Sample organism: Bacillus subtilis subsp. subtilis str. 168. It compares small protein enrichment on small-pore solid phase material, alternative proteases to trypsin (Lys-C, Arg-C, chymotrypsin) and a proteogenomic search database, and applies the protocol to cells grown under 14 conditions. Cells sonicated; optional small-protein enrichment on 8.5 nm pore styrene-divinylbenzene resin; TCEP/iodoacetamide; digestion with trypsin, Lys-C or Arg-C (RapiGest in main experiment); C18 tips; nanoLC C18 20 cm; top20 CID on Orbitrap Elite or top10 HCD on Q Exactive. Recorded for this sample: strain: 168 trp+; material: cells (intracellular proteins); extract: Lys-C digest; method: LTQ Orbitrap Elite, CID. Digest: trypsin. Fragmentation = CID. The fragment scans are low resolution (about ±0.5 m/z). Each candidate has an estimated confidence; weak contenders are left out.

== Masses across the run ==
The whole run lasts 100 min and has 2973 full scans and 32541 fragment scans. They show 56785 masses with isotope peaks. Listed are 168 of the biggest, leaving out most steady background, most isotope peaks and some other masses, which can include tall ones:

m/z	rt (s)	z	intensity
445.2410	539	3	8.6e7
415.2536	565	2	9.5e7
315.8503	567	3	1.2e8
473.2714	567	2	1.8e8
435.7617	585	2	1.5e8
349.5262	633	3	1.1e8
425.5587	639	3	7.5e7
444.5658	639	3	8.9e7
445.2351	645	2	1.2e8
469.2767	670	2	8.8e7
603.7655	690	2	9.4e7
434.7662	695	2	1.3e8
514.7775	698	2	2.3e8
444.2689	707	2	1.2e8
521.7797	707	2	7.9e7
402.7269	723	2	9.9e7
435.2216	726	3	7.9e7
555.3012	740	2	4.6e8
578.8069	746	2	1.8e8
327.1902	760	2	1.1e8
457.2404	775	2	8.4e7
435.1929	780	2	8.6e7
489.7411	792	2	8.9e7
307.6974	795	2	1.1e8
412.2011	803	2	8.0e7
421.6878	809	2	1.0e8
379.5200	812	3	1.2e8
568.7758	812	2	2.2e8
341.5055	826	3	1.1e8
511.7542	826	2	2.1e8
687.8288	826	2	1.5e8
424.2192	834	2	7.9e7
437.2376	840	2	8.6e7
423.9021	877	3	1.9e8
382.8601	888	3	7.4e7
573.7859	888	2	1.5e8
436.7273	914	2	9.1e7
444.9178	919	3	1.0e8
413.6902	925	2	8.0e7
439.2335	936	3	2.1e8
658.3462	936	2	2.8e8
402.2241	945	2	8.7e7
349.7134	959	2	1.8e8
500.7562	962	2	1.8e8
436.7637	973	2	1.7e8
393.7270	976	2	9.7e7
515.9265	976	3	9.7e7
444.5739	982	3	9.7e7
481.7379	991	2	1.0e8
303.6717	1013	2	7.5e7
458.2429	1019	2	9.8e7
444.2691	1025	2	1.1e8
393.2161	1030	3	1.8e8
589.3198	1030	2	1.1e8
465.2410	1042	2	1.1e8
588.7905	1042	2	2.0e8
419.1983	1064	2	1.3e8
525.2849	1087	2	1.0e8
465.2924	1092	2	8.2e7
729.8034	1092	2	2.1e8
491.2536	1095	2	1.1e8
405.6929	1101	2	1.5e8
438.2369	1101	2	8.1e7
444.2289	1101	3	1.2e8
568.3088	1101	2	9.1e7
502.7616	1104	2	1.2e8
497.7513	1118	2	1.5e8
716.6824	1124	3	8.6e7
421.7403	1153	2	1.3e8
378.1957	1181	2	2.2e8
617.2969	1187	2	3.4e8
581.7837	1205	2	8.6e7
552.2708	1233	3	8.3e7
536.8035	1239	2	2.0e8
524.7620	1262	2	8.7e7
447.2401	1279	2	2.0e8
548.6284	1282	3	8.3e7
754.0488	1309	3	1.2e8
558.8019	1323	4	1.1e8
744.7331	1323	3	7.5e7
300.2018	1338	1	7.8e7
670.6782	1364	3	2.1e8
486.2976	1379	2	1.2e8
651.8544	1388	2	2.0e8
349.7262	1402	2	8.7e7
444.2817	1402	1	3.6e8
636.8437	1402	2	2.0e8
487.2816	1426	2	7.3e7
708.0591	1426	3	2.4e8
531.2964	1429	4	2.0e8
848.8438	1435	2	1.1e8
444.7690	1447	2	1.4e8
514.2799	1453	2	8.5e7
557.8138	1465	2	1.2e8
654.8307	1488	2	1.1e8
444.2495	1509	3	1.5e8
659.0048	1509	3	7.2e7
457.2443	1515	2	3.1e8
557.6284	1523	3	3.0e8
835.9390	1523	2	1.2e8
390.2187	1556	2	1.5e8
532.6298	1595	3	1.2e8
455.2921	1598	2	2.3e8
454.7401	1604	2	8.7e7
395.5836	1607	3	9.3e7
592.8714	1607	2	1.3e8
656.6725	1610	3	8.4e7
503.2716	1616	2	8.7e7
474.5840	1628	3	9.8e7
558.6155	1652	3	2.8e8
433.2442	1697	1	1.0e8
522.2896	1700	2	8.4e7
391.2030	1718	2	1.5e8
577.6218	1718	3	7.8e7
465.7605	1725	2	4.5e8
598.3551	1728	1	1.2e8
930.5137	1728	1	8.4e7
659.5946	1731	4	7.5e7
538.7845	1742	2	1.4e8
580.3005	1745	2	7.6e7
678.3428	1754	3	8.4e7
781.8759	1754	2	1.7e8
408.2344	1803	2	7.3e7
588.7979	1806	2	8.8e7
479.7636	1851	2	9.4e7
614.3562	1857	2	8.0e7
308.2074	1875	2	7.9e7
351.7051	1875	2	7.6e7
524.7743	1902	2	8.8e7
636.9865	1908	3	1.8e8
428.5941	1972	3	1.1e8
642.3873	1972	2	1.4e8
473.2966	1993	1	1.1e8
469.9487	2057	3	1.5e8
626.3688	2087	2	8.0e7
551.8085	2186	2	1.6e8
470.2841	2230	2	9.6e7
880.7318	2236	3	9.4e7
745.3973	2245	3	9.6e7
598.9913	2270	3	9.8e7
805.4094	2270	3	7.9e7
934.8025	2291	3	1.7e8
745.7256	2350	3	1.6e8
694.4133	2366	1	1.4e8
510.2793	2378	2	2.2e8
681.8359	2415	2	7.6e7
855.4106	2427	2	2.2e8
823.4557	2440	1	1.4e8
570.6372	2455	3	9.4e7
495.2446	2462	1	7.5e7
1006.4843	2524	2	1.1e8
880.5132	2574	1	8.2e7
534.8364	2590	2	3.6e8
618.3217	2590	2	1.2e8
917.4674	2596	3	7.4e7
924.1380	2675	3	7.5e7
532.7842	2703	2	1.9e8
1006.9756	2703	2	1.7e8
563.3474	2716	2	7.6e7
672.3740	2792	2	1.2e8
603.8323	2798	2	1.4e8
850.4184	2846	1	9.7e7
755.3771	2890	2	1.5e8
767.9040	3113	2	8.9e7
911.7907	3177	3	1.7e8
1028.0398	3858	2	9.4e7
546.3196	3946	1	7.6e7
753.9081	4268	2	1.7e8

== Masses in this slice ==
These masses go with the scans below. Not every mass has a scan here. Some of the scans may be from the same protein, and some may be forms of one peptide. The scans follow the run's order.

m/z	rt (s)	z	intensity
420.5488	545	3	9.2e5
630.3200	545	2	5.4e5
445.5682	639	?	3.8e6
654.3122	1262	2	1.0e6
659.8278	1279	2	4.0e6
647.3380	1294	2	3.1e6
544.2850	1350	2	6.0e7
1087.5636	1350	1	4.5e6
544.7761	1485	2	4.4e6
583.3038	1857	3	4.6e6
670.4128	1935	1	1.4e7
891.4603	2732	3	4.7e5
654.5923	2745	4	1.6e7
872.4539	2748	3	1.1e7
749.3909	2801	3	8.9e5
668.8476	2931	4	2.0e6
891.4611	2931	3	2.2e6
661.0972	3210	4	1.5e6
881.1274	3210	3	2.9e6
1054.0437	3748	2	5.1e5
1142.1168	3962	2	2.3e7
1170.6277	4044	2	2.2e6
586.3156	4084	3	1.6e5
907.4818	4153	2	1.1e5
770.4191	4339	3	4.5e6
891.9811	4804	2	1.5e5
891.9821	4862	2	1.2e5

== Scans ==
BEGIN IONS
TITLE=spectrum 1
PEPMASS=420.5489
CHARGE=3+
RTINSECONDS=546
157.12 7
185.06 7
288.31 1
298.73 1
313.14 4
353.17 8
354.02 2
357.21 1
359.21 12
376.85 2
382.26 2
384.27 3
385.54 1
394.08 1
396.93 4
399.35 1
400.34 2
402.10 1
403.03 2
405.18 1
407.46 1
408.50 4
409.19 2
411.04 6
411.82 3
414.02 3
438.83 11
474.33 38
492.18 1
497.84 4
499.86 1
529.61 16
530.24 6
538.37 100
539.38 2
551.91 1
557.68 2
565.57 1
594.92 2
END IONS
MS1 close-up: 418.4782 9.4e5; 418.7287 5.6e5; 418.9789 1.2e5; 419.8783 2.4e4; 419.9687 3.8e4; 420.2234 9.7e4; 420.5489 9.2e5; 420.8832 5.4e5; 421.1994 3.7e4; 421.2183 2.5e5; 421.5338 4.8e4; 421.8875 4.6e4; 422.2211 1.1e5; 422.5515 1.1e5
Fragment assignments: 438.83 y8(2+), 474.33 y9(2+), 538.37 y10(2+), 359.21 y10(3+), 594.92 y11(2+), 185.06 b2, 313.14 b3, 384.27 b4, 529.61 y10-H2O(2+) or y10-NH3(2+)
Rank 1: ALQAGNESDARK
Confidence in the match: 99%

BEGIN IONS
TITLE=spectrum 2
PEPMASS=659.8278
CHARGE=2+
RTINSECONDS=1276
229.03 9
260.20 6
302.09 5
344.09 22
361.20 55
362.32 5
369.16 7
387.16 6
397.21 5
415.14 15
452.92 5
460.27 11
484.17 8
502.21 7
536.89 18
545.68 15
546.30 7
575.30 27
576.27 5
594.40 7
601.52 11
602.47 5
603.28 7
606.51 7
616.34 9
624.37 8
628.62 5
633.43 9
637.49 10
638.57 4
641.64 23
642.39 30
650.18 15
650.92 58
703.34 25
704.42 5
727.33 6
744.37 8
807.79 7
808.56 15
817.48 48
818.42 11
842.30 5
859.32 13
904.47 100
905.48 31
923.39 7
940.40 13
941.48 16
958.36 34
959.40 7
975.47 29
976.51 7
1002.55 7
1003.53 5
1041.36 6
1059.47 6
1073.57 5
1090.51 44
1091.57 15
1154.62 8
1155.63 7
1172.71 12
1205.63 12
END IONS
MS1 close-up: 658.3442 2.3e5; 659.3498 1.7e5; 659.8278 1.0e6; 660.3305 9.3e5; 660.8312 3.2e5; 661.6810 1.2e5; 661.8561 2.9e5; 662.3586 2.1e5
Fragment assignments: 260.20 y2, 361.20 y3, 460.27 y4, 575.30 y5, 703.34 y6, 817.48 y7, 904.47 y8, 452.92 y8(2+), 975.47 y9, 1090.51 y10, 545.68 y10(2+), 1205.63 y11, 603.28 y11(2+), 229.03 b2, 344.09 b3, 415.14 b4, 502.21 b5, 616.34 b6, 744.37 b7, 859.32 b8, 958.36 b9, 1059.47 b10, 1073.57 y10-NH3, 536.89 y10-H2O(2+), 397.21 b4-H2O, 484.17 b5-H2O, 727.33 b7-NH3, 842.30 b8-NH3, 940.40 b9-H2O, 1041.36 b10-H2O, 1154.62 b11-H2O, 387.16 a4, 650.92 p-H2O(2+), 362.32 y3 iso1, 576.27 y5 iso1, 704.42 y6 iso1, 818.42 y7 iso1, 905.48 y8 iso1, 959.40 b9 iso1, 976.51 y9 iso1, 1091.57 y10 iso1
Rank 1: IDDASNQDVTIK
Confidence in the match: 99%

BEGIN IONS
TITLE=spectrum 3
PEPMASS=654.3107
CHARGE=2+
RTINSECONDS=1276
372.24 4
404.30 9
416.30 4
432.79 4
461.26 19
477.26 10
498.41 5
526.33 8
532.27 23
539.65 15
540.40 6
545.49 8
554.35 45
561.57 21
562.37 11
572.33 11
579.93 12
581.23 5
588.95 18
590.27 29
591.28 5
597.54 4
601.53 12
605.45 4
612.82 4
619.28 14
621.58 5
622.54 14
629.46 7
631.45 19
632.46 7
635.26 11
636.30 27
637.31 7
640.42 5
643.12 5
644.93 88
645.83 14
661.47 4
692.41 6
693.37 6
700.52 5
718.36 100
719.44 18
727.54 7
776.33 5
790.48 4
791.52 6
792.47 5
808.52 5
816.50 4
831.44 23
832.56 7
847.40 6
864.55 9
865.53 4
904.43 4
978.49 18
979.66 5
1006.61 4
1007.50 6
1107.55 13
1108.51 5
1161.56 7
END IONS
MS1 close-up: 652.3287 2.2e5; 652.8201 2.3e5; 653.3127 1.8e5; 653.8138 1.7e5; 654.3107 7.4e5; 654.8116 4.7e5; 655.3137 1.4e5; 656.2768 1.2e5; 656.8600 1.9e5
Fragment assignments: 404.30 y4, 461.26 y5, 532.27 y6, 661.47 y7, 718.36 y8, 831.44 y9, 416.30 y9(2+), 978.49 y10, 1107.55 y11, 554.35 y11(2+), 477.26 b4, 590.27 b5, 776.33 b7, 847.40 b8, 904.43 b9, 1161.56 b12, 572.33 b5-H2O, 644.93 p-H2O(2+), 591.28 b5 iso1, 719.44 y8 iso1, 832.56 y9 iso1, 979.66 y10 iso1, 1108.51 y11 iso1
Rank 1: SIEM[Oxidation]IGEAGGAEK
Confidence in the match: 99%

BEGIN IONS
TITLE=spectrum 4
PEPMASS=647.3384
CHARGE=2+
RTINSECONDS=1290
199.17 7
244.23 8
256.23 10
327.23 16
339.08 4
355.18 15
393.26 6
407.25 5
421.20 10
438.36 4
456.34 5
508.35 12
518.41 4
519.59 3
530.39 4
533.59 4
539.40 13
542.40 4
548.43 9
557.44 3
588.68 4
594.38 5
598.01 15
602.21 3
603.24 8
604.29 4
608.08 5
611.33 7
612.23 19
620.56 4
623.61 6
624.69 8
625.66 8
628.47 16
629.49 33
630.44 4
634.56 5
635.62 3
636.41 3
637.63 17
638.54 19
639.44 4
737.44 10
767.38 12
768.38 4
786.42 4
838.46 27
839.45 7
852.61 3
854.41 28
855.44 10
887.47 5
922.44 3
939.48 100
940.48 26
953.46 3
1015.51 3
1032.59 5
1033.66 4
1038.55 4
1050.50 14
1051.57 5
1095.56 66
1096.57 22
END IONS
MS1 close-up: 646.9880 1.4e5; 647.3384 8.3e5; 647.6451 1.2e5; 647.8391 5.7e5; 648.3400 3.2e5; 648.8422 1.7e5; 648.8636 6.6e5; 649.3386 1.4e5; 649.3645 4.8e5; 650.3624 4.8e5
Fragment assignments: 244.23 y2, 407.25 y3, 508.35 y4, 737.44 y6, 838.46 y7, 939.48 y8, 1038.55 y9, 1095.56 y10, 548.43 y10(2+), 598.01 y11(2+), 199.17 b2, 256.23 b3, 355.18 b4, 456.34 b5, 557.44 b6, 786.42 b8, 887.47 b9, 1050.50 b10, 922.44 y8-NH3, 438.36 b5-H2O, 539.40 b6-H2O, 1032.59 b10-H2O, 327.23 a4, 638.54 p-H2O(2+), 839.45 y7 iso1, 940.48 y8 iso1, 1051.57 b10 iso1, 1096.57 y10 iso1
Rank 1: VVGVTTNDTYPK
Confidence in the match: 99%

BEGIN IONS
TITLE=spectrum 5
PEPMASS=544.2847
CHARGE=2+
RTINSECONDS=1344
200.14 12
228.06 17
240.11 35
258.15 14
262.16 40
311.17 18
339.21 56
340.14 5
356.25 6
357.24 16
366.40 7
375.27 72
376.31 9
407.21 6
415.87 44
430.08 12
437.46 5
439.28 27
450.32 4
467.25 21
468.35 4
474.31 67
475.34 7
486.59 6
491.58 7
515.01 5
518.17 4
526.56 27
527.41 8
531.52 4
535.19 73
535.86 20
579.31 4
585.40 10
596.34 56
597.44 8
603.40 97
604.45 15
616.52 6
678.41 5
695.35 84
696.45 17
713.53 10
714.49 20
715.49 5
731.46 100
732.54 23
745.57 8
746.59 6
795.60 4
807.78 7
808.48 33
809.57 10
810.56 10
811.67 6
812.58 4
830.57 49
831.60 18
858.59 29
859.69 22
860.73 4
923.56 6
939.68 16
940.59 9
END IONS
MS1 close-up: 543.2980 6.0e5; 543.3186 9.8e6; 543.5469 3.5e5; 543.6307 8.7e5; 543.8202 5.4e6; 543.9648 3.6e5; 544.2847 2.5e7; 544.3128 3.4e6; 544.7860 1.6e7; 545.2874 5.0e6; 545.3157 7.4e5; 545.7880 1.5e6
Fragment assignments: 262.16 y2, 375.27 y3, 474.31 y4, 603.40 y5, 731.46 y6, 366.40 y6(2+), 830.57 y7, 415.87 y7(2+), 258.15 b2, 357.24 b3, 585.40 y5-H2O, 240.11 b2-H2O, 339.21 b3-H2O, 467.25 b4-H2O, 596.34 b5-H2O, 695.35 b6-H2O, 808.48 b7-H2O, 923.56 b8-H2O, 535.19 p-H2O(2+), 376.31 y3 iso1, 475.34 y4 iso1, 597.44 b5-H2O iso1, 604.45 y5 iso1, 696.45 b6-H2O iso1, 732.54 y6 iso1, 809.57 b7-H2O iso1, 831.60 y7 iso1
Rank 1: EQVQEVLDK
Confidence in the match: 99%

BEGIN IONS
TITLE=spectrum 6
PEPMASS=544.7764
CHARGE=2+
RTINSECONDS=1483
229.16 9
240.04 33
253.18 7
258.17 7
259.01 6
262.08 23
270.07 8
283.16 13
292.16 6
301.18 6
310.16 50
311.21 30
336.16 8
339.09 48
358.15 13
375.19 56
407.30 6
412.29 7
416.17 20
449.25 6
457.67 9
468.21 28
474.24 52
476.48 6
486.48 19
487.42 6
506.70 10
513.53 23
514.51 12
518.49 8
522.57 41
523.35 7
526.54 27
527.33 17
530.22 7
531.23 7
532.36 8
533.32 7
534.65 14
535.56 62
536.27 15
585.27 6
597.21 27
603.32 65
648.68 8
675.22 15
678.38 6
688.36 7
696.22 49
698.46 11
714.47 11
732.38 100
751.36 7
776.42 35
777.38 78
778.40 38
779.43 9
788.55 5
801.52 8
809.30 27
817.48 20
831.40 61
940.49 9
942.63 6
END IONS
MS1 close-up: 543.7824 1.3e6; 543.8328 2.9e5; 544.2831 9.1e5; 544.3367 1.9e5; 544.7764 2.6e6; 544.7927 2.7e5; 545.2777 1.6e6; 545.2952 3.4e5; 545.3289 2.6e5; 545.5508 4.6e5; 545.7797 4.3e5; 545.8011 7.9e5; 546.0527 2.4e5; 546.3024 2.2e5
Against scan 5, the neutral mass is about 0.98 Da heavier. The peaks in common include scan 5's b2, y2, y3, y4, y5 and y7(2+).
Fragment assignments: 262.08 y2, 375.19 y3, 474.24 y4, 603.32 y5, 732.38 y6, 831.40 y7, 416.17 y7(2+), 258.17 b2, 358.15 y3-NH3, 585.27 y5-H2O, 240.04 b2-H2O, 339.09 b3-H2O, 468.21 b4-H2O, 597.21 b5-H2O, 809.30 b7-H2O, 535.56 p-H2O(2+)
Rank 1: EQVQ[Deamidated]EVLDK
Confidence in the match: 99%

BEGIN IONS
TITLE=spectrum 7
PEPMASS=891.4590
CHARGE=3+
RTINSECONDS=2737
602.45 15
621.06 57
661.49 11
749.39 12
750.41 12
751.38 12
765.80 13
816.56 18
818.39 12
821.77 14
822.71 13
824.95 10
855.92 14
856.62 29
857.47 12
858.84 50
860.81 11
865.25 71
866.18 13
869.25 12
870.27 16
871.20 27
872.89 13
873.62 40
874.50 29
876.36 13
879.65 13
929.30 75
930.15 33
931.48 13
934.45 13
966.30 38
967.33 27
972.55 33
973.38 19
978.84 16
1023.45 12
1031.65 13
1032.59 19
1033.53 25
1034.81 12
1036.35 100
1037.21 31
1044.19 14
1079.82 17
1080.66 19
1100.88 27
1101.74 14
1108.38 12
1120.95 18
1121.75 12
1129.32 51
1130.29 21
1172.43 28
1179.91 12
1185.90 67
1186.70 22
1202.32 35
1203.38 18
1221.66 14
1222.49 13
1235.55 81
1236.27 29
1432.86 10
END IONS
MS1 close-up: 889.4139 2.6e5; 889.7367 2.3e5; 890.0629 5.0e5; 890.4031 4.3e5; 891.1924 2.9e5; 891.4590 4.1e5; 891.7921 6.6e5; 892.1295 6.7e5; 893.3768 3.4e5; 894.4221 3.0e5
Fragment assignments: none
Rank 1: unassigned

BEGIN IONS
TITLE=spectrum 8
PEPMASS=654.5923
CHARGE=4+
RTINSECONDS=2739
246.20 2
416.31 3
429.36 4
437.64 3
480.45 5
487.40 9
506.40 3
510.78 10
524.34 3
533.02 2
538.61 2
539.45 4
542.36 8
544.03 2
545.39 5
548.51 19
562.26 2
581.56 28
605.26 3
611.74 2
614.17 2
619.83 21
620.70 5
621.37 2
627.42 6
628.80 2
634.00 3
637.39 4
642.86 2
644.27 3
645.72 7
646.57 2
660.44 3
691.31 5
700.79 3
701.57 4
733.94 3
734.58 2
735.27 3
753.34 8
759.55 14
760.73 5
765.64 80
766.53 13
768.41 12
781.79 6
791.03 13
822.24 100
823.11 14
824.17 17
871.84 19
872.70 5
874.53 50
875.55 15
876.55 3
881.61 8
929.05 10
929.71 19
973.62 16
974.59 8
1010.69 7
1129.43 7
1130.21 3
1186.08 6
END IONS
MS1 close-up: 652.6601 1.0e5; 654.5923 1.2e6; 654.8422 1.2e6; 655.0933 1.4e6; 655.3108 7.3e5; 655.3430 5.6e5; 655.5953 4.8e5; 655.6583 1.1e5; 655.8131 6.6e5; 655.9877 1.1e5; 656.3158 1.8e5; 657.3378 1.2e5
Fragment assignments: 246.20 y2, 416.31 y4, 545.39 y5, 660.44 y6, 759.55 y7, 874.53 y8, 973.62 y9, 487.40 y9(2+), 627.42 b5, 506.40 b8(2+), 765.64 b13(2+), 510.78 b13(3+), 822.24 b14(2+), 548.51 b14(3+), 871.84 b15(2+), 581.56 b15(3+), 929.05 b16(2+), 619.83 b16(3+), 753.34 b20(3+), 791.03 b21(3+), 824.17 b22(3+), 760.73 y7 iso1, 875.55 y8 iso1, 974.59 y9 iso1
Rank 1: LRPFLLRDGGDC[Carbamidomethyl]ELVDVDEGIVK
Confidence in the match: 99%

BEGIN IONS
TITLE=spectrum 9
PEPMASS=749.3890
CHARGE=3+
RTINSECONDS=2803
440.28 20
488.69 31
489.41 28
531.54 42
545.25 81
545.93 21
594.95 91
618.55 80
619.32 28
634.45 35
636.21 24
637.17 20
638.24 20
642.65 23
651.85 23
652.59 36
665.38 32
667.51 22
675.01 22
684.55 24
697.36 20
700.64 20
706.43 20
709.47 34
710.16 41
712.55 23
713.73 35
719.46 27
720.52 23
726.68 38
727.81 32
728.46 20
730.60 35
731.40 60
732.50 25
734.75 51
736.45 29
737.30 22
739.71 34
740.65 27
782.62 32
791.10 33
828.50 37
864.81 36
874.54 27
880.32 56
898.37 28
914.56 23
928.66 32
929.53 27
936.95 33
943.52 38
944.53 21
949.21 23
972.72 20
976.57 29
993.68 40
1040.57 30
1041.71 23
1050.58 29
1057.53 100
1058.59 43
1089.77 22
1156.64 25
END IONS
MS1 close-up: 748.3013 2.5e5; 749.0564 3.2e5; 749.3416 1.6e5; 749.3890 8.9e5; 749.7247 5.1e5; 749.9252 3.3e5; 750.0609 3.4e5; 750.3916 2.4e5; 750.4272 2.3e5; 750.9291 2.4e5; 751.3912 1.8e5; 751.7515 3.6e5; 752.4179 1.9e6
Fragment assignments: 665.38 y6, 828.50 y7, 943.52 y8, 636.21 y11(2+), 976.57 b10, 488.69 b10(2+), 1089.77 b11, 594.95 b12(2+), 652.59 b13(2+), 710.16 b14(2+), 1050.58 b20(2+), 1040.57 y9-H2O, 949.21 b18-H2O(2+), 944.53 y8 iso1, 1041.71 y9-H2O iso1
Rank 1: LPRPVGADLGLVN[Deamidated]DYFEGGQK
Confidence in the match: 50%
Other candidates: LPRPVGADLGLVNDYFEGGQK selected as M+1 - 45%
The 1 Da shift has two readings: isotope or deamidation.

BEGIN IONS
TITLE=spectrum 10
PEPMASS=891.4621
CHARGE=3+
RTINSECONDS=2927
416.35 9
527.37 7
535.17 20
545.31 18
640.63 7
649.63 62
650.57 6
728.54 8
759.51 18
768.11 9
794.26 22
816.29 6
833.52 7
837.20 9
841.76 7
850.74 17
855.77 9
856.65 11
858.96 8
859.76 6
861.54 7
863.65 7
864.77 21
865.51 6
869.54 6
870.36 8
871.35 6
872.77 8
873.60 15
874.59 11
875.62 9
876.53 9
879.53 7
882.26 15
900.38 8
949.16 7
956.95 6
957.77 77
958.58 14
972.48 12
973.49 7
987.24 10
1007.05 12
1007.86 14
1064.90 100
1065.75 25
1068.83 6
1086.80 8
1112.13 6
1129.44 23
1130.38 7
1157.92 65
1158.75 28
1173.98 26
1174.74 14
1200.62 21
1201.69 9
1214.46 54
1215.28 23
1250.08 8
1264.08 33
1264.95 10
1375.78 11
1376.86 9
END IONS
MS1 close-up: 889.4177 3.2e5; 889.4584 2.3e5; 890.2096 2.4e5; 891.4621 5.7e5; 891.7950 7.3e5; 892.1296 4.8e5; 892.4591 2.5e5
Fragment assignments: 416.35 y4, 545.31 y5, 759.51 y7, 1086.80 y10, 1375.78 y12, 1173.98 y21(2+), 649.63 b11(2+), 850.74 b14(2+), 900.38 b15(2+), 957.77 b16(2+), 1007.05 b17(2+), 1064.90 b18(2+), 1129.44 b19(2+), 1157.92 b20(2+), 1214.46 b21(2+), 1264.08 b22(2+), 527.37 y5-H2O, 1376.86 y12 iso1
Rank 1: [Carbamidomethyl]-LRPFLLRDGGDC[Carbamidomethyl]ELVDVDEGIVK
Confidence in the match: 30%
Other candidates: LRPFLLRDGGD[Carbamidomethyl]C[Carbamidomethyl]ELVDVDEGIVK - 15%; LRPFLLRD[Carbamidomethyl]GGDC[Carbamidomethyl]ELVDVDEGIVK - 15%
Same sequence; the site is what is uncertain.

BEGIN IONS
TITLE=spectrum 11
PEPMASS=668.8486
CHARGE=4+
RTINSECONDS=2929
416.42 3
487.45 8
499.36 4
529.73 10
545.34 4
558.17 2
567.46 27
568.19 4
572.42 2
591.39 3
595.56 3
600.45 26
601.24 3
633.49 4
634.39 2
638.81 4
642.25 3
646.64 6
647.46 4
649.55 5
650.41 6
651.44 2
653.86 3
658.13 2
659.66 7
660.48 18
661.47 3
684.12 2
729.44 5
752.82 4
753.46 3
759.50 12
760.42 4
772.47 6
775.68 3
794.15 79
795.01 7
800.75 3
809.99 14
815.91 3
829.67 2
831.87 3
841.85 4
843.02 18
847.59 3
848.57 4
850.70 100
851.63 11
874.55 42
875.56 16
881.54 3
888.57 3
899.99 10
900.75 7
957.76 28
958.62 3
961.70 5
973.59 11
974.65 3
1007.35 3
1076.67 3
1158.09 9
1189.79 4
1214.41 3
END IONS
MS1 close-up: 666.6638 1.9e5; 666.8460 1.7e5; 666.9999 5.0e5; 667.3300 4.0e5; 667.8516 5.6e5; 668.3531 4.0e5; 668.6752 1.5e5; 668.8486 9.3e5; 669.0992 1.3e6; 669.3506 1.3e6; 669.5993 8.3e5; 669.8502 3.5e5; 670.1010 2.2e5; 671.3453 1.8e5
Fragment assignments: 416.42 y4, 545.34 y5, 660.48 y6, 759.50 y7, 874.55 y8, 973.59 y9, 487.45 y9(2+), 649.55 b11(2+), 729.44 b12(2+), 794.15 b13(2+), 529.73 b13(3+), 850.70 b14(2+), 567.46 b14(3+), 899.99 b15(2+), 957.76 b16(2+), 809.99 b21(3+), 843.02 b22(3+), 661.47 y6 iso1, 760.42 y7 iso1, 875.56 y8 iso1, 974.65 y9 iso1
Rank 1: [Carbamidomethyl]-LRPFLLRDGGDC[Carbamidomethyl]ELVDVDEGIVK
Confidence in the match: 35%
Other candidates: LRPFLLRD[Carbamidomethyl]GGDC[Carbamidomethyl]ELVDVDEGIVK - 20%; LRPFLLRDGGD[Carbamidomethyl]C[Carbamidomethyl]ELVDVDEGIVK - 15%
Same sequence; the site is what is uncertain.

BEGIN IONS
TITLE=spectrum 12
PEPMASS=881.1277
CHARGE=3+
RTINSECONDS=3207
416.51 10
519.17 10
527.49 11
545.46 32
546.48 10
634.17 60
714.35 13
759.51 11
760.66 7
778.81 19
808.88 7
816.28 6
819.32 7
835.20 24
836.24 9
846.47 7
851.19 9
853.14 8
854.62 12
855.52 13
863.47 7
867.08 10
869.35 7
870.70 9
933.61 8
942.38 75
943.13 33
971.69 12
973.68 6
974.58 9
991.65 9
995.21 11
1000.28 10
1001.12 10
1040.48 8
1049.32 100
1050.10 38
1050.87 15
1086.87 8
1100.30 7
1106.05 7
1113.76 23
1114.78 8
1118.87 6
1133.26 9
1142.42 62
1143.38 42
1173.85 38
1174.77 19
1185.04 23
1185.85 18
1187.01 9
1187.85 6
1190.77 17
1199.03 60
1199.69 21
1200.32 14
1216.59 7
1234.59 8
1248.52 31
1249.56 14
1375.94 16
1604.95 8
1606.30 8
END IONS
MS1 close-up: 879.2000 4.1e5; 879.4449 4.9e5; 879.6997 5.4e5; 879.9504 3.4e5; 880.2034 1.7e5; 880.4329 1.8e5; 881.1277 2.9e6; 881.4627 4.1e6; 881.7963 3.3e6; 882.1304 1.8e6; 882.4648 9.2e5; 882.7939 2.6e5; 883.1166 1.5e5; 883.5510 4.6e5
Compared with scan 8, the neutral mass is about 26.02 Da heavier. The peaks in common include that scan's y4, y5, y7 and y9. Moved by the same mass, divided by the ion's charge: that scan's b13(2+) to 778.81, b14(2+) to 835.20, b16(2+) to 942.38.
Fragment assignments: 416.51 y4, 545.46 y5, 759.51 y7, 973.68 y9, 1604.95 y15, 995.21 y18(2+), 1173.85 y21(2+), 634.17 b11(2+), 714.35 b12(2+), 778.81 b13(2+), 835.20 b14(2+), 942.38 b16(2+), 991.65 b17(2+), 1049.32 b18(2+), 1113.76 b19(2+), 1142.42 b20(2+), 1199.03 b21(2+), 1248.52 b22(2+), 1133.26 b20-H2O(2+), 519.17 b8(2+) or b13(3+), 1040.48 b18-NH3(2+) or b18-H2O(2+), 546.48 y5 iso1, 760.66 y7 iso1
Rank 1: [Delta:H(2)C(2)]-LRPFLLRDGGDC[Carbamidomethyl]ELVDVDEGIVK
Confidence in the match: 75%

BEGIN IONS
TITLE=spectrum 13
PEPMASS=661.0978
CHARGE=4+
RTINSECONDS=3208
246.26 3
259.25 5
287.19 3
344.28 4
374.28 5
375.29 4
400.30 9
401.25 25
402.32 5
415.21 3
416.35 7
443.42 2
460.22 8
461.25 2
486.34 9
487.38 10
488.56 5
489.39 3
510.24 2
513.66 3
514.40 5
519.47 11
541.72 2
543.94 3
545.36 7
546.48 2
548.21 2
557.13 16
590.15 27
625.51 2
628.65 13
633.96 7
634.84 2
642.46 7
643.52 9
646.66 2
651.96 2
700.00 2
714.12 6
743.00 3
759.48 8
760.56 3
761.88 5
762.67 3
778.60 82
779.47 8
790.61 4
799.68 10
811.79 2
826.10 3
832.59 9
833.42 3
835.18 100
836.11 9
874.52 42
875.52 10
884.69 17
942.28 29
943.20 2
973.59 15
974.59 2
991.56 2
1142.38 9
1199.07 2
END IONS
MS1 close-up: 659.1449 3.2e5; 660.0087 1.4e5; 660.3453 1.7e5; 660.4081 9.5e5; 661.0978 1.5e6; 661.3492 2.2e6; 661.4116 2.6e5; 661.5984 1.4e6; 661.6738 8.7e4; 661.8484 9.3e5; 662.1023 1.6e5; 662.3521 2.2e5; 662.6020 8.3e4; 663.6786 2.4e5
Fragment assignments: none
Rank 1: no confident match

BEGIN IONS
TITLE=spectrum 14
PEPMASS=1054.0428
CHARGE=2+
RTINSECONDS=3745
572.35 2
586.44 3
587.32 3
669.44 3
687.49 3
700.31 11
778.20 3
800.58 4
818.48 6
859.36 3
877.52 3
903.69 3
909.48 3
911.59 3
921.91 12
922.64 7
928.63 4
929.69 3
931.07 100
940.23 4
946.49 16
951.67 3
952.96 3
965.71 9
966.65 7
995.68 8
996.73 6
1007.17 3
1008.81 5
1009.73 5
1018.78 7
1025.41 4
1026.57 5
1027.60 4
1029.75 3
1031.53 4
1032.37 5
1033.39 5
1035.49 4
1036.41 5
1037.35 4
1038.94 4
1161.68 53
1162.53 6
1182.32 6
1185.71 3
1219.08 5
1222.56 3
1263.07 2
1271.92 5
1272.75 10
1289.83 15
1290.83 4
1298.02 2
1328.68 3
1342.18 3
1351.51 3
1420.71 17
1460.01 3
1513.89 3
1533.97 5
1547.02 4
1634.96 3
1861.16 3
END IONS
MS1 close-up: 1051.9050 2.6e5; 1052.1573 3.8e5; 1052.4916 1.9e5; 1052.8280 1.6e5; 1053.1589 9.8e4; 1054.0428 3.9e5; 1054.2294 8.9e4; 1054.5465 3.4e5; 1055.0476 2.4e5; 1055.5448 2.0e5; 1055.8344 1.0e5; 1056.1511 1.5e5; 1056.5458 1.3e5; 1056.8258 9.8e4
Fragment assignments: 951.67 y8, 1161.68 y10, 1289.83 y11, 1420.71 y12, 1533.97 y13, 1634.96 y14, 1861.16 y16, 931.07 y16(2+), 687.49 b6, 946.49 b8, 1513.89 b13, 1272.75 y11-NH3, 921.91 y16-H2O(2+), 669.44 b6-H2O, 800.58 b7-H2O, 928.63 b8-H2O, 1026.57 b9-NH3, 1027.60 b9-NH3 iso1, 1162.53 y10 iso1, 1290.83 y11 iso1
Rank 1: FVPETLMQPLDEIQTAFK
Confidence in the match: 99%

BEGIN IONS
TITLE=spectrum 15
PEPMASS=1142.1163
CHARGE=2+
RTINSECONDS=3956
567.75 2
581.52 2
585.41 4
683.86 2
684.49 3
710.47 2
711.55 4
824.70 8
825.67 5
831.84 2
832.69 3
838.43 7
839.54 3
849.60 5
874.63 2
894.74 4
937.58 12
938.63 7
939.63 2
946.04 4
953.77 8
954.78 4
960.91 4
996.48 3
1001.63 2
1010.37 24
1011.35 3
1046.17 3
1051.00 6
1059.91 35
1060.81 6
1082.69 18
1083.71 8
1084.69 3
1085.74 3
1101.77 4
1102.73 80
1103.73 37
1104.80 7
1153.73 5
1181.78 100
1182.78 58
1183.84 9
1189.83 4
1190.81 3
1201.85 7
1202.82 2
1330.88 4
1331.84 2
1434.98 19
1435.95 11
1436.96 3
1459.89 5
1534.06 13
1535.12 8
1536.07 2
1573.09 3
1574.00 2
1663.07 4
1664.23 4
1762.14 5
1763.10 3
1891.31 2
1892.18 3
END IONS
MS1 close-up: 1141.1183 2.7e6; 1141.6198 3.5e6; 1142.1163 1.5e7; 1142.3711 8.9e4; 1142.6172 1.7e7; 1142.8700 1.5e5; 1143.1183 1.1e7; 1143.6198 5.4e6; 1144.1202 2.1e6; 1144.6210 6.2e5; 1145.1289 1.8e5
Fragment assignments: 849.60 y7, 1102.73 y10, 1201.85 y11, 1330.88 y12, 1459.89 y13, 1573.09 y14, 711.55 b7, 824.70 b8, 953.77 b9, 1082.69 b10, 1181.78 b11, 1434.98 b14, 1534.06 b15, 1663.07 b16, 1762.14 b17, 1891.31 b18, 1010.37 b19(2+), 1059.91 b20(2+), 581.52 b6-NH3, 825.67 b8 iso1, 954.78 b9 iso1, 1083.71 b10 iso1, 1103.73 y10 iso1, 1182.78 b11 iso1, 1202.82 y11 iso1, 1331.84 y12 iso1, 1435.95 b14 iso1, 1535.12 b15 iso1, 1574.00 y14 iso1, 1664.23 b16 iso1, 1763.10 b17 iso1
Rank 1: AGIERALLEEVPGVVEVEQVF
Confidence in the match: 99%

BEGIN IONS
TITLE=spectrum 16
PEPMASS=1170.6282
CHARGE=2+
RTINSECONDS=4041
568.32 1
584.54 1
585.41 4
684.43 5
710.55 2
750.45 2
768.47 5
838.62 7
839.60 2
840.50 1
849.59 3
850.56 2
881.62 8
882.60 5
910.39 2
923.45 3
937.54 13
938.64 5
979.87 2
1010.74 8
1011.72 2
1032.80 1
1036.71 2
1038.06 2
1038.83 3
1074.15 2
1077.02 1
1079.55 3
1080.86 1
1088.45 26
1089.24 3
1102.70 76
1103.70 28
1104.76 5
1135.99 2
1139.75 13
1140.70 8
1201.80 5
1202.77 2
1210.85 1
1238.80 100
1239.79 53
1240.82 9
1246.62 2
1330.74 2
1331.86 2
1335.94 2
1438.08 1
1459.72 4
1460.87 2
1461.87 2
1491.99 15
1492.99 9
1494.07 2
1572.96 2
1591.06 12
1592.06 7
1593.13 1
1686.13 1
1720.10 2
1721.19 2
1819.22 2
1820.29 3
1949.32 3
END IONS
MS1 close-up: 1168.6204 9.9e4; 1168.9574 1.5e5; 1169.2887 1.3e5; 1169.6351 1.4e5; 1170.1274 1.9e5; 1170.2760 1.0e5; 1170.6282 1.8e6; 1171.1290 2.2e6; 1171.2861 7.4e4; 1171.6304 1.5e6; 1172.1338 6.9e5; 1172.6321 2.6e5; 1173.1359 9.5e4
Compared with scan 15, the neutral mass is about 57.02 Da heavier. Recurring here: scan 15's y7, y10, y11, y12 and y13. Shifted by that mass: that scan's b7 to 768.47, b8 to 881.62, b9 to 1010.74, b10 to 1139.75, b11 to 1238.80.
Fragment assignments: 750.45 y6, 849.59 y7, 1102.70 y10, 1201.80 y11, 1330.74 y12, 1459.72 y13, 768.47 b7, 881.62 b8, 1010.74 b9, 1139.75 b10, 1238.80 b11, 1491.99 b14, 1591.06 b15, 1720.10 b16, 1819.22 b17, 1038.83 b19(2+), 1088.45 b20(2+), 850.56 y7 iso1, 882.60 b8 iso1, 1011.72 b9 iso1, 1103.70 y10 iso1, 1140.70 b10 iso1, 1202.77 y11 iso1, 1239.79 b11 iso1, 1331.86 y12 iso1, 1460.87 y13 iso1, 1492.99 b14 iso1, 1592.06 b15 iso1, 1721.19 b16 iso1, 1820.29 b17 iso1
Rank 1: [Carbamidomethyl]-AGIERALLEEVPGVVEVEQVF
Confidence in the match: 50%
Other candidates: AGIE[Carbamidomethyl]RALLEEVPGVVEVEQVF - 15%
Same sequence; the site is what is uncertain.

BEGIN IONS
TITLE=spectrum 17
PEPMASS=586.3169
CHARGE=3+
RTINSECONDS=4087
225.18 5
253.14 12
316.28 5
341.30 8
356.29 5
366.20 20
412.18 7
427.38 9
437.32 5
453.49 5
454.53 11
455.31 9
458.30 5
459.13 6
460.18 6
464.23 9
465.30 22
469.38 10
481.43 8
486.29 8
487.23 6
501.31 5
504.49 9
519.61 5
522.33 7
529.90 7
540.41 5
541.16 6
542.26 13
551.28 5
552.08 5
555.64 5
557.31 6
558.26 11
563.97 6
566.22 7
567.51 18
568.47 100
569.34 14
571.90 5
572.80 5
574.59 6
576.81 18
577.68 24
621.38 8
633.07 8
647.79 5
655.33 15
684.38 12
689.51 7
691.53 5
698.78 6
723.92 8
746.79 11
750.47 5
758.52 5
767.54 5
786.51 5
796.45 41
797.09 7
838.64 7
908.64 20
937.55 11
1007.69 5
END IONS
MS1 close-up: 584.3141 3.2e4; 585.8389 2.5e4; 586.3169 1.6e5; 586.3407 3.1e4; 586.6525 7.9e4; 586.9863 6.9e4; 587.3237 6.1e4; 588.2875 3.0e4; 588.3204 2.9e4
Relative to scan 15, this peptide measures about 526.29 Da lighter. Moved by the same mass, divided by the ion's charge: scan 15's b9 to 427.38 (b4 here), b11 to 655.33 (b6 here), b14 to 908.64 (b9 here), b15 to 1007.69 (b10 here), b19(2+) to 746.79 (b14(2+) here).
Fragment assignments: 522.33 y4, 621.38 y5, 750.47 y6, 427.38 b4, 655.33 b6, 908.64 b9, 1007.69 b10, 504.49 b10(2+), 568.47 b11(2+), 746.79 b14(2+), 796.45 b15(2+)
Rank 1: ALLEEVPGVVEVEQVF
Confidence in the match: 90%

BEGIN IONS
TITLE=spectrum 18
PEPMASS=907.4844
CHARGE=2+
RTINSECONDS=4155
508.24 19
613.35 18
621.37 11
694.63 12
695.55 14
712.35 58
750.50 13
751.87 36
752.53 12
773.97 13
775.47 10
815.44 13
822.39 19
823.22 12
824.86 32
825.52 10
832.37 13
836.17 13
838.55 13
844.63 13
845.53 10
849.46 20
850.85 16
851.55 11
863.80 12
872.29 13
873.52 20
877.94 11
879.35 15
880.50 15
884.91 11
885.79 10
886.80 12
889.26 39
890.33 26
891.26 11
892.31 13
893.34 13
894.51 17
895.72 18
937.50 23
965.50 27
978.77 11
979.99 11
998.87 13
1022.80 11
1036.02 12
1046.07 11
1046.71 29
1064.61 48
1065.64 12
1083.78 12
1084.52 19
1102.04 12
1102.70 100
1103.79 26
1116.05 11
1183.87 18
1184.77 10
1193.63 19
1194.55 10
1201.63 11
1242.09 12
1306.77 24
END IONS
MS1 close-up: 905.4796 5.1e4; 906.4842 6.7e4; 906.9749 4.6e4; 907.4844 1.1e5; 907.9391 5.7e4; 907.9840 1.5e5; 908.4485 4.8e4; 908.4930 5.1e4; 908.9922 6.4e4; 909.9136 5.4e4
Fragment assignments: 621.37 y5, 750.50 y6, 849.46 y7, 1102.70 y10, 1201.63 y11, 613.35 b5, 712.35 b6, 965.50 b9, 1064.61 b10, 1193.63 b11, 1065.64 b10 iso1, 1103.79 y10 iso1, 1194.55 b11 iso1
Rank 1: [Carbamidomethyl]-ALLEEVPGVVEVEQVF
Confidence in the match: 25%
Other candidates: ALLE[Carbamidomethyl]EVPGVVEVEQVF - 10%
Same sequence; the site is what is uncertain.

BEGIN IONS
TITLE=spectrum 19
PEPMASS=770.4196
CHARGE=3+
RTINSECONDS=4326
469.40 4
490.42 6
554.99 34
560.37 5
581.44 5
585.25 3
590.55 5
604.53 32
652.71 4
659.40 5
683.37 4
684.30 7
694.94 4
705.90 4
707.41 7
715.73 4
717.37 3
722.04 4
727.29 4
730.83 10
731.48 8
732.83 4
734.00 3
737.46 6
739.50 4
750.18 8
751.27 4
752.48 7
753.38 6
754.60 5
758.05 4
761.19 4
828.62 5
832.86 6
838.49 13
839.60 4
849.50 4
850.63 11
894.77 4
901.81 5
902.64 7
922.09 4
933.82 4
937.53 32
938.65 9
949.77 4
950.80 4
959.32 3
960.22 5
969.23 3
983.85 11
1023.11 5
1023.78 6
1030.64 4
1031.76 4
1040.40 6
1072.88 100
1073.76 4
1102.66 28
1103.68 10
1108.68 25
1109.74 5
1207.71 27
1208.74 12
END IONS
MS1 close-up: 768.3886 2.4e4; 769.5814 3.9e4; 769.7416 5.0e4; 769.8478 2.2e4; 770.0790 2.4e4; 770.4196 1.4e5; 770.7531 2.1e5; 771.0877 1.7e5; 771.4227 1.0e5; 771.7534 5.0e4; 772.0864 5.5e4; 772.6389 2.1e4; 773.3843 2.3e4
Against scan 15, this peptide measures about 26.02 Da heavier. The peaks in common include that scan's y7 and y10. Moved by the same mass, divided by the ion's charge: that scan's b7 to 737.46, b8 to 850.63, b10 to 1108.68, b11 to 1207.71, b19(2+) to 1023.11.
Fragment assignments: 849.50 y7, 1102.66 y10, 737.46 b7, 850.63 b8, 1108.68 b10, 554.99 b10(2+), 1207.71 b11, 604.53 b11(2+), 730.83 b14(2+), 1023.11 b19(2+), 1072.88 b20(2+), 1103.68 y10 iso1, 1109.74 b10 iso1, 1208.74 b11 iso1
Rank 1: [Delta:H(2)C(2)]-AGIERALLEEVPGVVEVEQVF
Confidence in the match: 70%

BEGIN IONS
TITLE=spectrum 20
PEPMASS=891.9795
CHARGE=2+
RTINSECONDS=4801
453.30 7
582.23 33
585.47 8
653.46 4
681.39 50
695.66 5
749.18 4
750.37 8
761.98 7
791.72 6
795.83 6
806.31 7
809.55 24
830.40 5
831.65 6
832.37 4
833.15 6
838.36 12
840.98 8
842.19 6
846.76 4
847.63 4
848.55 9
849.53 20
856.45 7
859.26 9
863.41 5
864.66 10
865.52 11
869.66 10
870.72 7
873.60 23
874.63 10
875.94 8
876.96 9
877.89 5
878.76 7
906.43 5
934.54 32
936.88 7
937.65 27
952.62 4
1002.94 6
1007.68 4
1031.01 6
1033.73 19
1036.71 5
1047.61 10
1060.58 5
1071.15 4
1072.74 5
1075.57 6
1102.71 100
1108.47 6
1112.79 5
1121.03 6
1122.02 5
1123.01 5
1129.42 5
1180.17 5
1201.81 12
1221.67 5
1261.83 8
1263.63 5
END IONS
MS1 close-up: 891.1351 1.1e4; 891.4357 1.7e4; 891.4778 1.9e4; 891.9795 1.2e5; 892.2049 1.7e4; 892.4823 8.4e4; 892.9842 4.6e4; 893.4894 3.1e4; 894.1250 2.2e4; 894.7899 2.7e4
Fragment assignments: 750.37 y6, 849.53 y7, 1102.71 y10, 1201.81 y11, 453.30 b4, 582.23 b5, 681.39 b6, 934.54 b9, 1033.73 b10, 1261.83 b12, 832.37 y7-NH3, 653.46 a6
Rank 1: [Delta:H(2)C(2)]-ALLEEVPGVVEVEQVF
Confidence in the match: 40%

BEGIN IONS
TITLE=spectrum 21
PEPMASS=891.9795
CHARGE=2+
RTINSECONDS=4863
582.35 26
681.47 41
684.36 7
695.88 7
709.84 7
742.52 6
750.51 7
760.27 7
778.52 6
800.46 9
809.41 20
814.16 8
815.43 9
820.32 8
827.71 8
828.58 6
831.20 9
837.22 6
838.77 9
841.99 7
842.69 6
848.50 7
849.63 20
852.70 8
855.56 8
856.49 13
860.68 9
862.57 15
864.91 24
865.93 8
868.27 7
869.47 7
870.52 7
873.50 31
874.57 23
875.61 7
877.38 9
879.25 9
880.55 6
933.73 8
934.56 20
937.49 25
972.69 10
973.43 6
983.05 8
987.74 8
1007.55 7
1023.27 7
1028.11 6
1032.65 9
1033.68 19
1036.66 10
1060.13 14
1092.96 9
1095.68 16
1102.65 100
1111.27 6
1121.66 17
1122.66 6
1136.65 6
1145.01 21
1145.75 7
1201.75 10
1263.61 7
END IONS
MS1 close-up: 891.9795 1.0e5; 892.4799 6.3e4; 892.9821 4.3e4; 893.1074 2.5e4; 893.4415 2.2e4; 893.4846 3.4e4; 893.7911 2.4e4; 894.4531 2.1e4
Fragment assignments: 849.63 y7, 1102.65 y10, 1201.75 y11, 582.35 b5, 681.47 b6, 778.52 b7, 934.56 b9, 1033.68 b10
Rank 1: [Delta:H(2)C(2)]-ALLEEVPGVVEVEQVF
Confidence in the match: 40%

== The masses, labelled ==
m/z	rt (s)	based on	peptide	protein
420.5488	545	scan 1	ALQAGNESDARK	ydjF
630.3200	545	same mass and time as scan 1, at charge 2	ALQAGNESDARK	ydjF
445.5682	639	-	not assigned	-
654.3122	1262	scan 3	SIEM[Oxidation]IGEAGGAEK	yvrC
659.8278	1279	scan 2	IDDASNQDVTIK	yvrC
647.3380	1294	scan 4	VVGVTTNDTYPK	yvrC
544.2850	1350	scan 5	EQVQEVLDK	yutI
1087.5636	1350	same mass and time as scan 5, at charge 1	EQVQEVLDK	yutI
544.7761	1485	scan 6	EQVQ[Deamidated]EVLDK	yutI
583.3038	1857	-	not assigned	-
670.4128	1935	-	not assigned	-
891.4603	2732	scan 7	not assigned	-
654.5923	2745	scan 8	LRPFLLRDGGDC[Carbamidomethyl]ELVDVDEGIVK	yutI
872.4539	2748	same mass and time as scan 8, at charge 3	LRPFLLRDGGDC[Carbamidomethyl]ELVDVDEGIVK	yutI
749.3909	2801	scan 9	LPRPVGADLGLVN[Deamidated]DYFEGGQK (uncertain)	glmM
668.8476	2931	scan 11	[Carbamidomethyl]-LRPFLLRDGGDC[Carbamidomethyl]ELVDVDEGIVK (only a guess)	yutI, if the peptide is right
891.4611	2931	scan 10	[Carbamidomethyl]-LRPFLLRDGGDC[Carbamidomethyl]ELVDVDEGIVK (only a guess)	yutI, if the peptide is right
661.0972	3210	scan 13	not assigned	-
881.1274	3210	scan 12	[Delta:H(2)C(2)]-LRPFLLRDGGDC[Carbamidomethyl]ELVDVDEGIVK (uncertain)	yutI, if the peptide is right
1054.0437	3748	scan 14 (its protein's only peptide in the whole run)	FVPETLMQPLDEIQTAFK	trpB (rests on one peptide)
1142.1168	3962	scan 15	AGIERALLEEVPGVVEVEQVF	yutI
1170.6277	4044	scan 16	[Carbamidomethyl]-AGIERALLEEVPGVVEVEQVF (uncertain)	yutI, if the peptide is right
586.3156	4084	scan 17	ALLEEVPGVVEVEQVF	yutI
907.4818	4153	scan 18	[Carbamidomethyl]-ALLEEVPGVVEVEQVF (only a guess)	yutI, if the peptide is right
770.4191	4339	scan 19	[Delta:H(2)C(2)]-AGIERALLEEVPGVVEVEQVF (uncertain)	yutI, if the peptide is right
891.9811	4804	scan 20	[Delta:H(2)C(2)]-ALLEEVPGVVEVEQVF (only a guess)	yutI, if the peptide is right
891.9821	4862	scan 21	[Delta:H(2)C(2)]-ALLEEVPGVVEVEQVF (only a guess)	yutI, if the peptide is right

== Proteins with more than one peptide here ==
- Scans 2, 3 and 4: 3 peptides of Uncharacterized ABC transporter substrate-binding lipoprotein YvrC (yvrC, O34805). These scans cover residues 43-54, 80-91 and 156-168 of its 314 residues.
- Scans 5, 6, 8, 15 and 17: 4 peptides of Putative nitrogen fixation protein YutI (yutI, O32119). These scans cover residues 41-72 and 91-111 of its 111 residues. Scans 10, 11, 12, 16, 18, 19, 20 and 21 may belong here too.